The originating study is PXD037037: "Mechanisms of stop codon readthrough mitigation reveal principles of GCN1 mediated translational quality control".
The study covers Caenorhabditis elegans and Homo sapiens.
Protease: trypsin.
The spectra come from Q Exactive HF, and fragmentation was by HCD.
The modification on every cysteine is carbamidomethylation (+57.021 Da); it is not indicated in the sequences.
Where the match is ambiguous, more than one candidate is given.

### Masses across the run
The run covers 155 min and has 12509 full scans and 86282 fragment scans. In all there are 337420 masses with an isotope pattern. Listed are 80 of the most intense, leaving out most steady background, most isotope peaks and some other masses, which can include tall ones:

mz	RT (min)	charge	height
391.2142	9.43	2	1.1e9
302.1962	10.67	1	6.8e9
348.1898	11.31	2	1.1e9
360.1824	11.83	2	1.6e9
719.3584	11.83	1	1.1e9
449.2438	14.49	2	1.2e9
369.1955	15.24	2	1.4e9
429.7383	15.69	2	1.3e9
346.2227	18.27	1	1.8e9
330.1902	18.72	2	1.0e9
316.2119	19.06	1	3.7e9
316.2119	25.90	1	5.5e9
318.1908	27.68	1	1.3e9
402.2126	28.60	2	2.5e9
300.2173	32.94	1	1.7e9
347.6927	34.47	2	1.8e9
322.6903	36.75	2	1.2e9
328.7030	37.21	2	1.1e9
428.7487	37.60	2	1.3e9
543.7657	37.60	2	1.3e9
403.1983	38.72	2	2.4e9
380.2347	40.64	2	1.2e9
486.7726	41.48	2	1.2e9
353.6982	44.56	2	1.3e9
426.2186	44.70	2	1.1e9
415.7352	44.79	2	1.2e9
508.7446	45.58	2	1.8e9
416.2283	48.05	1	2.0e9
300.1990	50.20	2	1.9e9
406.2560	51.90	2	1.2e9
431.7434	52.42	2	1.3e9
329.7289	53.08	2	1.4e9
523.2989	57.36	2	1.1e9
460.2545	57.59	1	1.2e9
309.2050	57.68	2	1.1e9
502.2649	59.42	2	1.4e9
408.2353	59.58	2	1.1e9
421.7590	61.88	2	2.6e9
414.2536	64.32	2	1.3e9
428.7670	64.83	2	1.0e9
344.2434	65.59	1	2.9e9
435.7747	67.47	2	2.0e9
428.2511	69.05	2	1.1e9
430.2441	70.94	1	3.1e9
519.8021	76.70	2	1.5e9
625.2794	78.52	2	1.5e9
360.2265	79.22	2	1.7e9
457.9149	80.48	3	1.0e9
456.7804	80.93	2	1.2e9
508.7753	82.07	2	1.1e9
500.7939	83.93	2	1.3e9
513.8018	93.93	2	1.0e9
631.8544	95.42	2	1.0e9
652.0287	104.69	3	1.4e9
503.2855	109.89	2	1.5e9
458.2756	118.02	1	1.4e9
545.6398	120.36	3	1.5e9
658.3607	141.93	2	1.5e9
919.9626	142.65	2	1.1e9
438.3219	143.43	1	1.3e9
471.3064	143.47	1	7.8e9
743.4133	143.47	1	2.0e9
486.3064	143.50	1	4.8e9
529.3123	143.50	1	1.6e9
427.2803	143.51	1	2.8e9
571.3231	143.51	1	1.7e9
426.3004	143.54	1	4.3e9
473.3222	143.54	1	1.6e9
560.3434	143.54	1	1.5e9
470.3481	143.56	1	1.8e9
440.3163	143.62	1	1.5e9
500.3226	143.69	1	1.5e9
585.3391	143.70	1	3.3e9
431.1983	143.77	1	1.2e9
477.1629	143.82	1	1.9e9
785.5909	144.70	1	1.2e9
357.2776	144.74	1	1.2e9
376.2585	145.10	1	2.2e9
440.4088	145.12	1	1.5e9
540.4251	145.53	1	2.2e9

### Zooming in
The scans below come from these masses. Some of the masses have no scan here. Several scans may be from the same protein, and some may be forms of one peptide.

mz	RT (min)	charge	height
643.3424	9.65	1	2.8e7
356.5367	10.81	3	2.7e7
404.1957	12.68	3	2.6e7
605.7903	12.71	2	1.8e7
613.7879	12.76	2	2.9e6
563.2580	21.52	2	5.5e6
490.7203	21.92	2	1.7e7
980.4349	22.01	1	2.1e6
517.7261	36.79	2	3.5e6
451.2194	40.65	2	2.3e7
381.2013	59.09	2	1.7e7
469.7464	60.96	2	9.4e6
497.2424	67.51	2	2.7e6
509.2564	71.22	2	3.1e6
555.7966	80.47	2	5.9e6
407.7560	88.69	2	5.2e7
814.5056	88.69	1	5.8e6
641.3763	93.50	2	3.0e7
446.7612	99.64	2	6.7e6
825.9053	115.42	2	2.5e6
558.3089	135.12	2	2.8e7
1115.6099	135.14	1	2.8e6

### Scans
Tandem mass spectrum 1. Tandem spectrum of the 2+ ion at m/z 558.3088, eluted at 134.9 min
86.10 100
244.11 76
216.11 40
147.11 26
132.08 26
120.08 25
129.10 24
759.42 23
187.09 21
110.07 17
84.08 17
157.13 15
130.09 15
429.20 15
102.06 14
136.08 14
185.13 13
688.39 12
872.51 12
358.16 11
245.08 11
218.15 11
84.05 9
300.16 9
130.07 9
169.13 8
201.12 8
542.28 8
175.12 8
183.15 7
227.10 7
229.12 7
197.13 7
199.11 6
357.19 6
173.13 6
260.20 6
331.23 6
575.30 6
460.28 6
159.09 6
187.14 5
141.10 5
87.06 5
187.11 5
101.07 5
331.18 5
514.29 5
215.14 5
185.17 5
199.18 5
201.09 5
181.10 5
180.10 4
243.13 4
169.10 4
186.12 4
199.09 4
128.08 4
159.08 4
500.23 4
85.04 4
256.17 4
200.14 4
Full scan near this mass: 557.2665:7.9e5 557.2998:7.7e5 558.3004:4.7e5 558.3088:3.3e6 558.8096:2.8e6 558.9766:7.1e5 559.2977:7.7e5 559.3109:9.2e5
Peak annotations: y1 +K at 147.11 | y2 +A at 218.15 | y3 +L at 331.23 | y4 +E at 460.28 | y5 +D at 575.30 | y6 +L at 688.39 | y7 +A at 759.42 | y8 +I at 872.51 | b2 +GW at 244.11 | b3 +I at 357.19 | y1-H2O at 129.10 | y1-NH3 at 130.09 | y2-H2O at 200.14 | y2-NH3 at 201.12 | a2 at 216.11 | internal IA-CO at 157.13 | internal IA at 185.13 | internal EL-CO at 215.14 | internal LD at 229.12 | internal EL at 243.13 | internal DE at 245.08 | internal ALD at 300.16 | internal LDE at 358.16 | internal ALDE at 429.20 | E-H2O immonium at 84.05 | K-NH3 immonium at 84.08 | L/I immonium at 86.10 | E immonium at 102.06 | W immonium at 159.09
Peptide call: GWIALDELAK, 99%
From: Prolyl carboxy peptidase like protein 5 (pcp-5, P34676)

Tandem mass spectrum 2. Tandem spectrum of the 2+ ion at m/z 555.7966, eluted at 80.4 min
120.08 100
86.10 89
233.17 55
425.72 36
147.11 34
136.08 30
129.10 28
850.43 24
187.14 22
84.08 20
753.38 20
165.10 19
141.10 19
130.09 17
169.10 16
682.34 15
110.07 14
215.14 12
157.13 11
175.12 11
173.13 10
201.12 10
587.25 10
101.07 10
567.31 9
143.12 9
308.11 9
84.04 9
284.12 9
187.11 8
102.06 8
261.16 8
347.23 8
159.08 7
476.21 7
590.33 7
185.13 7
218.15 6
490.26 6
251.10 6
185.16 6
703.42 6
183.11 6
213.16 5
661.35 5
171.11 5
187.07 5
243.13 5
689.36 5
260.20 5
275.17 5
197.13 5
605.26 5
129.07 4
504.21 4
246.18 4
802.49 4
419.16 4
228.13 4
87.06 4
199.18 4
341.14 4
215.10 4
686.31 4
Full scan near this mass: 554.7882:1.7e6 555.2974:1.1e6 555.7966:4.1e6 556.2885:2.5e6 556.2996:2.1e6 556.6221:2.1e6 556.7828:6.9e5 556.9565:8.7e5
Peak annotations: y1 +K at 147.11 | y2 +V at 246.18 | y3 +T at 347.23 | y5 +GY at 567.31 | y6 +D at 682.34 | y7 +A at 753.38 | y8 +P at 850.43 | y8 2+ at 425.72 | b2 +FL at 261.16 | y1-H2O at 129.10 | y1-NH3 at 130.09 | a2 at 233.17 | internal PA-CO at 141.10 | internal AD-CO at 159.08 | internal PA at 169.10 | internal TV-CO at 173.13 | internal TV-H2O at 183.11 | internal AD at 187.07 | internal TV at 201.12 | internal PAD at 284.12 | internal PADG at 341.14 | internal PADGY at 504.21 | internal PADGYT at 605.26 | K-NH3 immonium at 84.08 | L/I immonium at 86.10 | F immonium at 120.08 | Y immonium at 136.08
Peptide call: FLPADGYTVK, 99%
From: N-acetyltransferase domain-containing protein (CELE_ZK228.4, A5Z2W6)

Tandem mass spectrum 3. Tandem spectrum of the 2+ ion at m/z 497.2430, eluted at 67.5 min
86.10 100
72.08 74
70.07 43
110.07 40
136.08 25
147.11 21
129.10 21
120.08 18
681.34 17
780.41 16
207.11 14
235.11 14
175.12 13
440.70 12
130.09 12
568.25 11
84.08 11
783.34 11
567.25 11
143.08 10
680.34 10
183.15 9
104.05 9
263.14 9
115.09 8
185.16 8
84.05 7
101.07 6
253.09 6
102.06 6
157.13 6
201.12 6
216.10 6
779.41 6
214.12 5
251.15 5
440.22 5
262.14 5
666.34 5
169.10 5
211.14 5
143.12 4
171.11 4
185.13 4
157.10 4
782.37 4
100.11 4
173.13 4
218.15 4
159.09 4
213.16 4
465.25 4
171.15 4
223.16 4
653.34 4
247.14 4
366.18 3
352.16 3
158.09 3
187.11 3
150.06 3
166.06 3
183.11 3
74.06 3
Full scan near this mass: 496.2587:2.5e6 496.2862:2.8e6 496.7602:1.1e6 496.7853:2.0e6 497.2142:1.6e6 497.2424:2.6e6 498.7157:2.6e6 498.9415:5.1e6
Peak annotations: y1 +K at 147.11 | y7 at 783.34 | y8 2+ +P at 440.70 | b2 +LP at 211.14 | y1-H2O at 129.10 | y1-NH3 at 130.09 | a2 at 183.15 | P immonium at 70.07 | E-H2O immonium at 84.05 | K-NH3 immonium at 84.08 | L/I immonium at 86.10 | E immonium at 102.06 | M immonium at 104.05
Peptide call: LPSASEMMK, 90%
From: YtxH domain-containing protein (B0205.12, Q4W4Z5)

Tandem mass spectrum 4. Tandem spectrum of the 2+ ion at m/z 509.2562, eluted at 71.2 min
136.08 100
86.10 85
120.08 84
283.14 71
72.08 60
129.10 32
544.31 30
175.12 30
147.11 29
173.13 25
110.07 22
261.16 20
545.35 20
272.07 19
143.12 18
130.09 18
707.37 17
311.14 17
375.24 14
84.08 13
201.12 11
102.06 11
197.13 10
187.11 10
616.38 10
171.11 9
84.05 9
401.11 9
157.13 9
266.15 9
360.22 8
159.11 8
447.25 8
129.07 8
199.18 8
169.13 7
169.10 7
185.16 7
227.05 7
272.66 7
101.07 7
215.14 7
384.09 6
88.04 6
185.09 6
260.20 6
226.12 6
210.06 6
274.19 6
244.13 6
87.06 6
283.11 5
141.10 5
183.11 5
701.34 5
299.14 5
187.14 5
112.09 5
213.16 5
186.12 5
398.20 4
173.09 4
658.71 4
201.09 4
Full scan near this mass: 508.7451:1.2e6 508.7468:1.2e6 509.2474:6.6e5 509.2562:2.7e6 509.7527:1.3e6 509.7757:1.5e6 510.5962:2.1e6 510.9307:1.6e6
Peak annotations: y1 +K at 147.11 | y2 +N at 261.16 | y3 +V at 360.22 | y4 +S at 447.25 | y5 +P at 544.31 | y5 2+ at 272.66 | y6 +Y at 707.37 | b2 +FY at 311.14 | y1-H2O at 129.10 | y1-NH3 at 130.09 | y2-NH3 at 244.13 | a2 at 283.14 | internal SV-CO at 159.11 | internal SV-H2O at 169.10 | internal PS at 185.09 | internal SV at 187.11 | internal PSVN at 398.20 | V immonium at 72.08 | K-NH3 immonium at 84.08 | N immonium at 87.06 | F immonium at 120.08 | Y immonium at 136.08
Peptide call: FYYPSVNK, 99%
From: N-acetyltransferase domain-containing protein (CELE_ZK228.4, A5Z2W6)

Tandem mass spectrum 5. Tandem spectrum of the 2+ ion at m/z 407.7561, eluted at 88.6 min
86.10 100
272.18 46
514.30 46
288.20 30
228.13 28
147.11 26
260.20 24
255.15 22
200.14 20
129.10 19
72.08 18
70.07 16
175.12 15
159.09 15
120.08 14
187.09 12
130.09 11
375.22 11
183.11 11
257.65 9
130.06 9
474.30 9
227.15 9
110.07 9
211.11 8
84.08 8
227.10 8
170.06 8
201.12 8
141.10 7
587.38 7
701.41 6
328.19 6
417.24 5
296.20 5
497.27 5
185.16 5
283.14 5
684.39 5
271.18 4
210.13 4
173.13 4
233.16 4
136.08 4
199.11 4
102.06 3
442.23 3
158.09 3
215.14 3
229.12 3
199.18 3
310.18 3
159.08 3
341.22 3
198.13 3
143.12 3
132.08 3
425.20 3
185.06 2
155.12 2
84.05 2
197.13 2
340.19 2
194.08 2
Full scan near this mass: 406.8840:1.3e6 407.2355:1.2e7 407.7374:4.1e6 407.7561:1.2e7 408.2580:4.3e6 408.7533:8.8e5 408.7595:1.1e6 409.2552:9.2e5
Peak annotations: y1 +K at 147.11 | y2 +L at 260.20 | y3 +D at 375.22 | y5 +IV at 587.38 | y6 +N at 701.41 | b2 +LN at 228.13 | b3 +I at 341.22 | y1-H2O at 129.10 | y1-NH3 at 130.09 | y6-NH3 at 684.39 | b2-NH3 at 211.11 | a2 at 200.14 | internal IVD at 328.19 | V immonium at 72.08 | K-NH3 immonium at 84.08 | L/I immonium at 86.10
Peptide call: LNIVDLK, 99%
From: Transmembrane protein 98 (CELE_K10C3.4, O45665)

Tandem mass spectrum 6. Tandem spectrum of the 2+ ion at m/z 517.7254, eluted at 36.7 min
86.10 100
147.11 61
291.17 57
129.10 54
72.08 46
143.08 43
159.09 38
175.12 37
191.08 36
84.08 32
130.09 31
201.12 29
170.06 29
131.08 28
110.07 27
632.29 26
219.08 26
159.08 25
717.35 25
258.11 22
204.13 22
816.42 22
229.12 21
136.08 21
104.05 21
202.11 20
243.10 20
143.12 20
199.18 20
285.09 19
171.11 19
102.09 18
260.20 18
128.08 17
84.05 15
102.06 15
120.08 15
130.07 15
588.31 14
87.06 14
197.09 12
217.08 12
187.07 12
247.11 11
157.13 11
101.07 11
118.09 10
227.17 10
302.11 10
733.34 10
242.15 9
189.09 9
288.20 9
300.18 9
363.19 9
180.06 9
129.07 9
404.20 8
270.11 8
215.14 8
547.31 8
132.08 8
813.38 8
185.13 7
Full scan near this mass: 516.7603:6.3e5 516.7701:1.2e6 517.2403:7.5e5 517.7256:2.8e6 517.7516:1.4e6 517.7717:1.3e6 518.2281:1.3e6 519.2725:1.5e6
Peak annotations: y1 +K at 147.11 | y3 +SE at 363.19 | y6 +PGD at 632.29 | y7 +T at 733.34 | b2 +WD at 302.11 | y1-H2O at 129.10 | y1-NH3 at 130.09 | E-H2O immonium at 84.05 | K-NH3 immonium at 84.08 | E immonium at 102.06 | W immonium at 159.09
Peptide call: WDTPGDSEK, 90%
From: C-type lectin domain-containing protein (clec-67, Q8ITX4)

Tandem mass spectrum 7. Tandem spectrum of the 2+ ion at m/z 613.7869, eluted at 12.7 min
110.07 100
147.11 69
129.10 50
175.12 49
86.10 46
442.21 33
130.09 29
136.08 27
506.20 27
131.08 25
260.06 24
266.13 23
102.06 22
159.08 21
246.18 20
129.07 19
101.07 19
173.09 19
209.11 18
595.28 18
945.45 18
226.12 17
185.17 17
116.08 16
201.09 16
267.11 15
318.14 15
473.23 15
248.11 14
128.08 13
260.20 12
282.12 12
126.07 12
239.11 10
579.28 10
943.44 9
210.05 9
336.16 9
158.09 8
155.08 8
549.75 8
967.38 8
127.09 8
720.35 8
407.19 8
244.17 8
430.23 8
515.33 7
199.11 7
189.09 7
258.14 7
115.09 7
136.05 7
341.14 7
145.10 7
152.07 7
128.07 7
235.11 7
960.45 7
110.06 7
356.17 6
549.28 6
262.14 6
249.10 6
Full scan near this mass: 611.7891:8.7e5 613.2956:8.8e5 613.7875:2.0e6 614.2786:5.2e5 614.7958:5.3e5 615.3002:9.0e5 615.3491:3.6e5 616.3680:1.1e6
Peak annotations: y1 +K at 147.11 | y2 +V at 246.18 | y6 at 720.35 | y8 +PQ at 945.45 | y8 2+ at 473.23 | y9 2+ +H[+15.9949] at 549.75 | b2 +GA at 129.07 | b3 +H[+15.9949] at 282.12 | y1-H2O at 129.10 | y1-NH3 at 130.09 | a2 at 101.07 | internal PQD at 341.14 | E immonium at 102.06 | H immonium at 110.07
Peptide call: GAH[+15.9949]PQDTEEVK, 35%; GAHP[+15.9949]QDTEEVK, 25%
Positional isomers that this scan does not fully resolve.
From: Prolyl carboxy peptidase like protein 5 (pcp-5, P34676), if the peptide is right

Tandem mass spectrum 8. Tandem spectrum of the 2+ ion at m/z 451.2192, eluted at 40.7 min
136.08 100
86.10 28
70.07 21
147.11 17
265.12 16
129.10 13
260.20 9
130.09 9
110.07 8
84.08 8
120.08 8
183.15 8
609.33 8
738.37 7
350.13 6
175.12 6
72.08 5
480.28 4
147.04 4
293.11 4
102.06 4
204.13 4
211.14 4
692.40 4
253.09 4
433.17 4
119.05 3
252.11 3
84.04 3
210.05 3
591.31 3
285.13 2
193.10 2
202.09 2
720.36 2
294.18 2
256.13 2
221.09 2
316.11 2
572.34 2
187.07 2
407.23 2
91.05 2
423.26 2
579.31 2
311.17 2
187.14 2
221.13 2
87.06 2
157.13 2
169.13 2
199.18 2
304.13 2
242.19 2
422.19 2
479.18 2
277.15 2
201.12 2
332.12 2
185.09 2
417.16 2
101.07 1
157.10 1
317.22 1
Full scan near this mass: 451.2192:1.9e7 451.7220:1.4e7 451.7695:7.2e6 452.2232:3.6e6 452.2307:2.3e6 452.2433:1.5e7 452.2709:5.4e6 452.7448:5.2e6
Peak annotations: y1 +K at 147.11 | y2 +L at 260.20 | y3 +Y at 423.26 | y4 +G at 480.28 | y5 +E at 609.33 | y6 +E at 738.37 | b2 +YE at 293.11 | b4 +EG at 479.18 | y1-H2O at 129.10 | y1-NH3 at 130.09 | y2-H2O at 242.19 | y5-H2O at 591.31 | y6-H2O at 720.36 | a2 at 265.12 | internal EG at 187.07 | internal GY-CO at 193.10 | internal GY at 221.09 | internal YL at 277.15 | internal EEG at 316.11 | internal EGY-H2O at 332.12 | internal EGY at 350.13 | E-H2O immonium at 84.04 | K-NH3 immonium at 84.08 | L/I immonium at 86.10 | E immonium at 102.06 | Y immonium at 136.08
Peptide call: YEEGYLK, 99%
From: Prolyl carboxy peptidase like protein 5 (pcp-5, P34676)

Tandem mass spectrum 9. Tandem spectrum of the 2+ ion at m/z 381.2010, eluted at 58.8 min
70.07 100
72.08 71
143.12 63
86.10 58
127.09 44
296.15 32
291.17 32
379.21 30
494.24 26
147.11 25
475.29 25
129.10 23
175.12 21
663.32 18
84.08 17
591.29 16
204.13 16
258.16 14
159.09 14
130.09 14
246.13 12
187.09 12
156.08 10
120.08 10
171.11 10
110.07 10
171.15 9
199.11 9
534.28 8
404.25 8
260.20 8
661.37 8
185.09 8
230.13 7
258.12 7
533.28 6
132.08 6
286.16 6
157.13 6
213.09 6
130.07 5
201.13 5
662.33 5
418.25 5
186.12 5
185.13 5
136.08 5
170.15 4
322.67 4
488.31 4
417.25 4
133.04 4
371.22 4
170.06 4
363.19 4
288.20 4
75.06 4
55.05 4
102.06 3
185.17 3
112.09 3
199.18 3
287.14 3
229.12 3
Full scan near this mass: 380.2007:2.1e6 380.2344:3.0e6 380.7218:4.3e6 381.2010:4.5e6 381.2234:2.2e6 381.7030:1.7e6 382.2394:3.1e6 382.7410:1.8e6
Peak annotations: none made
Peptide call: no peptide assigned

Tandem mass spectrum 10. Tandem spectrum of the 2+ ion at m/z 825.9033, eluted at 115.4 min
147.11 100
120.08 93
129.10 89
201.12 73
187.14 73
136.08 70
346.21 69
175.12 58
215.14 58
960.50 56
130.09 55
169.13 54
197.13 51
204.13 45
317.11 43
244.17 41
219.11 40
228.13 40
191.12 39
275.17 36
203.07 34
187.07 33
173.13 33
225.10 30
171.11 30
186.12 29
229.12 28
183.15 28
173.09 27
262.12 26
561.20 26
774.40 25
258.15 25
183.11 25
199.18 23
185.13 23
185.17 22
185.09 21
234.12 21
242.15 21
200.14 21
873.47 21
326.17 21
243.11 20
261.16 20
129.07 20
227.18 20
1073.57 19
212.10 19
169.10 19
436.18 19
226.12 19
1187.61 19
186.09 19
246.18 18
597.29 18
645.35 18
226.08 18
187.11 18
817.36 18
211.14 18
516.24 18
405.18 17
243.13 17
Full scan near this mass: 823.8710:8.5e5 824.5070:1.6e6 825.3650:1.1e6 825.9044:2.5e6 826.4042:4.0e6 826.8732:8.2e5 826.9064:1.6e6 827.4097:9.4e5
Peak annotations: y1 +K at 147.11 | y2 +G at 204.13 | y3 +A at 275.17 | y4 +A at 346.21 | y7 +EAV at 645.35 | y8 +E at 774.40 | y9 +V at 873.47 | y10 +S at 960.50 | y11 +I at 1073.57 | y12 +N at 1187.61 | b2 +SD at 203.07 | b3 +N at 317.11 | y1-H2O at 129.10 | y1-NH3 at 130.09 | y2-H2O at 186.12 | y2-NH3 at 187.11 | y3-NH3 at 258.15 | b5-NH3 at 561.20 | internal AVA at 242.15 | F immonium at 120.08
Peptide call: SDNFNISVEEAVAAGK, 99%
From: Profilin-3 (pfn-3, Q21193)

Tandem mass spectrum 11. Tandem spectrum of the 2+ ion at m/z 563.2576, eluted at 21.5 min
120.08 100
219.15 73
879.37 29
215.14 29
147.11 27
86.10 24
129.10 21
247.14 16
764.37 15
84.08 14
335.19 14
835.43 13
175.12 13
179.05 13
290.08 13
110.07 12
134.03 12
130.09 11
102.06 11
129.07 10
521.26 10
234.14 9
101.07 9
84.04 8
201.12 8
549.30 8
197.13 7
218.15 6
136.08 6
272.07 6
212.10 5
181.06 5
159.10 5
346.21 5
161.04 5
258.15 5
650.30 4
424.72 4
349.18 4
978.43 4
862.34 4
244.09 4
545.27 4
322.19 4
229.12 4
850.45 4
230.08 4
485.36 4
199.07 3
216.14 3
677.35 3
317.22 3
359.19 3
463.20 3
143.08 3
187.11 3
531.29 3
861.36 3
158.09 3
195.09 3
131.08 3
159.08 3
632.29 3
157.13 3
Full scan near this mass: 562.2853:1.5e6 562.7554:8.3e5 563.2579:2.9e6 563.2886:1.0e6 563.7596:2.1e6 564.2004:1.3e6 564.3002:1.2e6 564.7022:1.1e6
Peak annotations: y1 +K at 147.11 | y2 +S at 234.14 | y3 +T at 335.19 | y5 +GE at 521.26 | y6 +E at 650.30 | y8 +DN at 879.37 | y9 +V at 978.43 | b2 +FV at 247.14 | y1-H2O at 129.10 | y1-NH3 at 130.09 | y2-H2O at 216.14 | y6-H2O at 632.29 | y8-H2O at 861.36 | y8-NH3 at 862.34 | a2 at 219.15 | internal DN at 230.08 | internal NE at 244.09 | E-H2O immonium at 84.04 | K-NH3 immonium at 84.08 | E immonium at 102.06 | F immonium at 120.08
Peptide call: FVDNEGETSK, 99%
From: Nuclear migration protein nudC (nud-1, G5EE74)

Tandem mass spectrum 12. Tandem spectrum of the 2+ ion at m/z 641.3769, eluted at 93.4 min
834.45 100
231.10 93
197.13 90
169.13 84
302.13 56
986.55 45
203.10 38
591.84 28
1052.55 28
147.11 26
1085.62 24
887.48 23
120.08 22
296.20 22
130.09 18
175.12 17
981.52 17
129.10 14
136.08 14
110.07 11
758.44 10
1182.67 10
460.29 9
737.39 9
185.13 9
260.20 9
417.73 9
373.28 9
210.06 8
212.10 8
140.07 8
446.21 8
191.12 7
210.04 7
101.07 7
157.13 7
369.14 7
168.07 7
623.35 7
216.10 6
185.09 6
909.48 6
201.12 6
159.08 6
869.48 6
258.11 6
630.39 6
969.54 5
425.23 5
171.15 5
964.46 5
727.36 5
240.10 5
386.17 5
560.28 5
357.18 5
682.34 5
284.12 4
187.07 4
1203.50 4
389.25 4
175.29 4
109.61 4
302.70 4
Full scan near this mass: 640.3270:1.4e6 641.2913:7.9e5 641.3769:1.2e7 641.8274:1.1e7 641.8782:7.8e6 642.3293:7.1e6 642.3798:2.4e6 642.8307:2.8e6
Peak annotations: y1 +K at 147.11 | y2 +L at 260.20 | y3 +L at 373.28 | y5 +EQ at 630.39 | y6 +Q at 758.44 | y7 +E at 887.48 | y8 +V at 986.55 | y9 +V at 1085.62 | y10 +P at 1182.67 | y10 2+ at 591.84 | b2 +VP at 197.13 | b3 +V at 296.20 | b8 at 909.48 | y1-H2O at 129.10 | y1-NH3 at 130.09 | y7-H2O at 869.48 | y8-NH3 at 969.54 | a2 at 169.13 | internal EQ-H2O at 240.10 | internal EQ at 258.11 | internal VEQ at 357.18 | internal QEQ at 386.17 | internal PVVEQE at 682.34 | Q immonium at 101.07
Peptide call: VPVVEQEQLLK, 99%
From: Transmembrane protein 98 (CELE_K10C3.4, O45665)
Apparently also in the isolation window: TEAFPNYALTR, 2+, precursor 641.83. Ions: y1 at 175.12 | b2 at 231.10 | b3 at 302.13 | y3 at 389.25 | y4 at 460.29 | y5 at 623.35 | y6 at 737.39 | y7 at 834.45 | y8 at 981.52 | y9 at 1052.55

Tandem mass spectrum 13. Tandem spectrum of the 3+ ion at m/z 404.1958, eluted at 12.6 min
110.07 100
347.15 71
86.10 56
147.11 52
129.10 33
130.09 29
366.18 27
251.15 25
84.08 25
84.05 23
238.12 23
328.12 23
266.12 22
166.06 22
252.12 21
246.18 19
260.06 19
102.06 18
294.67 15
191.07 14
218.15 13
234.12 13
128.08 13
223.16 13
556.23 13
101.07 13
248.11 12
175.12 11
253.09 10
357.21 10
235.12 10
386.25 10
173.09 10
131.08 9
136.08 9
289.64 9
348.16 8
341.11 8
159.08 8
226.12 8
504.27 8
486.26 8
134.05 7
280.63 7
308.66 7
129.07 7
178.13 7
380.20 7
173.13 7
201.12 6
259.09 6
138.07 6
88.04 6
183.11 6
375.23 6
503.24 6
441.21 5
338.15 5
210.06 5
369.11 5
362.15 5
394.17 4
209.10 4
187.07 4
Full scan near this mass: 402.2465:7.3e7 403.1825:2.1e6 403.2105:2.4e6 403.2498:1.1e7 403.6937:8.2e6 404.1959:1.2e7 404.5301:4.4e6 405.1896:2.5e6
Peak annotations: y1 +K at 147.11 | y2 +V at 246.18 | y3 +E at 375.23 | y4 +E at 504.27 | b2 +GA at 129.07 | b3 +H at 266.12 | y1-H2O at 129.10 | y1-NH3 at 130.09 | y3-H2O at 357.21 | y4-H2O at 486.26 | b3-H2O at 248.11 | a2 at 101.07 | E-H2O immonium at 84.05 | K-NH3 immonium at 84.08 | D immonium at 88.04 | E immonium at 102.06 | H immonium at 110.07
Peptide call: GAHPQDTEEVK, 99%
From: Prolyl carboxy peptidase like protein 5 (pcp-5, P34676)

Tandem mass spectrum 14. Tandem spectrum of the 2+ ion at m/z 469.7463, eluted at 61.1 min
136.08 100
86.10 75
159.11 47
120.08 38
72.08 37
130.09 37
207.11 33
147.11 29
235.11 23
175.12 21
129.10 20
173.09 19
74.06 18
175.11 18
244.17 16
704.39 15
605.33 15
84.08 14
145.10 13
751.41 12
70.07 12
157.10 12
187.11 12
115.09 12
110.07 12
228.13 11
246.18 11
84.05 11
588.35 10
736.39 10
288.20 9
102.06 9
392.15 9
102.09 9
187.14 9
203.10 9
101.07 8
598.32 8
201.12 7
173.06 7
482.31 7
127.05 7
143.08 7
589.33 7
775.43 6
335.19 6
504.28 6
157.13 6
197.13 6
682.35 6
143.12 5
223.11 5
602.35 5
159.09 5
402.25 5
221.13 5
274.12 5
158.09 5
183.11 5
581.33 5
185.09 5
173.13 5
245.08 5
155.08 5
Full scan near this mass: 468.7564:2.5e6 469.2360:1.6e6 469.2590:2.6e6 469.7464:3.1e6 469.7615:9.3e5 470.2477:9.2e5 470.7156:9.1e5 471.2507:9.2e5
Peak annotations: y1 +K at 147.11 | y2 +V at 246.18 | y5 +DEV at 589.33 | y6 +F at 736.39 | b2 +TT at 203.10 | y1-H2O at 129.10 | y1-NH3 at 130.09 | b2-H2O at 185.09 | a1 at 74.06 | a2 at 175.11 | internal FDE at 392.15 | V immonium at 72.08 | E-H2O immonium at 84.05 | K-NH3 immonium at 84.08 | E immonium at 102.06 | F immonium at 120.08
Peptide call: TTFDEVVK, 95%
From: Neprilysin-2 (nep-2, O44857)

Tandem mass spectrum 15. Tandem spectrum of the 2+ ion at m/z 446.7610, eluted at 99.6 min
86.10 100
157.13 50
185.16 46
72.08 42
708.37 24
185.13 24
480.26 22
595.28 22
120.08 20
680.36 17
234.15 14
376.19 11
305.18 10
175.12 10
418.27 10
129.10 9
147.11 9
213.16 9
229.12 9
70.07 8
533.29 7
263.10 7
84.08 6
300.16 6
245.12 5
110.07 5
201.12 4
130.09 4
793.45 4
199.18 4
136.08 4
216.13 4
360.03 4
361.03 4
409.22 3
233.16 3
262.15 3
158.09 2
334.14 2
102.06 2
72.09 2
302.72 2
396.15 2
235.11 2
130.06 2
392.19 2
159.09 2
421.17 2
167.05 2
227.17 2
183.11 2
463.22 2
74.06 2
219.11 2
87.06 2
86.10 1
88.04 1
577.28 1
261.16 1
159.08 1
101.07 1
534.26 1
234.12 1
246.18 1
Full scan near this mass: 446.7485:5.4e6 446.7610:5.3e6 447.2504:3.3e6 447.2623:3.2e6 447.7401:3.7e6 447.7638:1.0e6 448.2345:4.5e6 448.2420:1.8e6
Peak annotations: y1 +K at 147.11 | y2 +S at 234.15 | y3 +A at 305.18 | y4 +L at 418.27 | y5 +D at 533.29 | y6 +F at 680.36 | y7 +L at 793.45 | b2 +VL at 213.16 | y1-H2O at 129.10 | y1-NH3 at 130.09 | y2-H2O at 216.13 | y4-NH3 2+ at 201.12 | a2 at 185.16 | internal LA-CO at 157.13 | internal AS at 159.08 | internal LA at 185.13 | internal DL at 229.12 | internal LF-CO at 233.16 | internal FD-CO at 235.11 | internal LF at 261.16 | internal FD at 263.10 | internal DLA at 300.16 | internal LFD at 376.19 | V immonium at 72.08 | K-NH3 immonium at 84.08 | L/I immonium at 86.10 | D immonium at 88.04 | F immonium at 120.08
Peptide call: VLFDLASK, 99%
From: C-type lectin domain-containing protein (clec-67, Q8ITX4)

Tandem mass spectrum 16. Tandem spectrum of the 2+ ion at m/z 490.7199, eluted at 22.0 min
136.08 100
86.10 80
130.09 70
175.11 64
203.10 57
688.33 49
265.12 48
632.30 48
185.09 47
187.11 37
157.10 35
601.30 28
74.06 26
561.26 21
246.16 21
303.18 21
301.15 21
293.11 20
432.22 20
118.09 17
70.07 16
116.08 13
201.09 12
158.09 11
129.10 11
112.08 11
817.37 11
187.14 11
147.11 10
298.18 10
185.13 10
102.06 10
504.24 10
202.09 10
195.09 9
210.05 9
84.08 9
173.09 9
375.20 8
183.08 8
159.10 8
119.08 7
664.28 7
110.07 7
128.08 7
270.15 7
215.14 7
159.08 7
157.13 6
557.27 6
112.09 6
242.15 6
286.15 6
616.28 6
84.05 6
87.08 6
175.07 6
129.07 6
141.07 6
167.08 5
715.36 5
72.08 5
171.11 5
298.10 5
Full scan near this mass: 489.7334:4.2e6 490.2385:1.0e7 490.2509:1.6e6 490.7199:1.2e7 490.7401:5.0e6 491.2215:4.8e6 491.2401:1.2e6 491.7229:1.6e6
Peak annotations: y2 +AR at 246.16 | y3 +E at 375.20 | y4 +E at 504.24 | y5 +P at 601.30 | y5 2+ at 301.15 | y6 +S at 688.33 | y7 +E at 817.37 | b2 +YE at 293.11 | y1-NH3 at 158.09 | a2 at 265.12 | P immonium at 70.07 | E-H2O immonium at 84.05 | E immonium at 102.06 | R-NH3 immonium at 112.09 | Y immonium at 136.08
Peptide call: YESPEEAR, 99%
From: DUF4149 domain-containing protein (CELE_F21F3.6, P91269)

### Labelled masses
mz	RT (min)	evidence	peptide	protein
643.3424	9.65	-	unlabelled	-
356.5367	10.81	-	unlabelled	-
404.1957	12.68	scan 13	GAHPQDTEEVK	pcp-5
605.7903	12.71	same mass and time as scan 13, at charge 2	GAHPQDTEEVK	pcp-5
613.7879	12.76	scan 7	GAH[+15.9949]PQDTEEVK (only a guess)	pcp-5, if the peptide is right
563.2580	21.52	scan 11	FVDNEGETSK	nud-1
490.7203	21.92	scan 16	YESPEEAR	DUF4149 domain-containing protein (P91269)
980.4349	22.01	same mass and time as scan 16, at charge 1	YESPEEAR	DUF4149 domain-containing protein (P91269)
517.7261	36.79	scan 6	WDTPGDSEK	clec-67
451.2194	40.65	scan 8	YEEGYLK	pcp-5
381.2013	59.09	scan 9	unlabelled	-
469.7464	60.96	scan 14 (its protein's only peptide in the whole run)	TTFDEVVK	nep-2 (rests on one peptide)
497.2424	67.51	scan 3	LPSASEMMK	YtxH domain-containing protein (Q4W4Z5)
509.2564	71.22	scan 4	FYYPSVNK	N-acetyltransferase domain-containing protein (A5Z2W6)
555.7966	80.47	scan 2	FLPADGYTVK	N-acetyltransferase domain-containing protein (A5Z2W6)
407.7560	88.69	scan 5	LNIVDLK	Transmembrane protein 98 (O45665)
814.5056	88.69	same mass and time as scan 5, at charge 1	LNIVDLK	Transmembrane protein 98 (O45665)
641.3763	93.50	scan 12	VPVVEQEQLLK	Transmembrane protein 98 (O45665)
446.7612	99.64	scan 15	VLFDLASK	clec-67
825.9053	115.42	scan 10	SDNFNISVEEAVAAGK	pfn-3
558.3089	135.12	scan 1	GWIALDELAK	pcp-5
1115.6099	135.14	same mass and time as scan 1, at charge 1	GWIALDELAK	pcp-5

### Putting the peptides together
- Scans 1, 8 and 13: 3 peptides of Prolyl carboxy peptidase like protein 5 (pcp-5, P34676). These scans cover residues 41-47, 233-242 and 472-482 of its 507 residues. Scan 7 may belong here too.
- Scans 2 and 4: 2 peptides of N-acetyltransferase domain-containing protein (CELE_ZK228.4, A5Z2W6). These scans cover residues 254-261 and 270-279 of its 309 residues.
- Scans 5 and 12: 2 peptides of Transmembrane protein 98 (CELE_K10C3.4, O45665). These scans cover residues 212-218 and 290-300 of its 370 residues.
- Scans 6 and 15: 2 peptides of C-type lectin domain-containing protein (clec-67, Q8ITX4). These scans cover residues 130-138 and 313-320 of its 467 residues.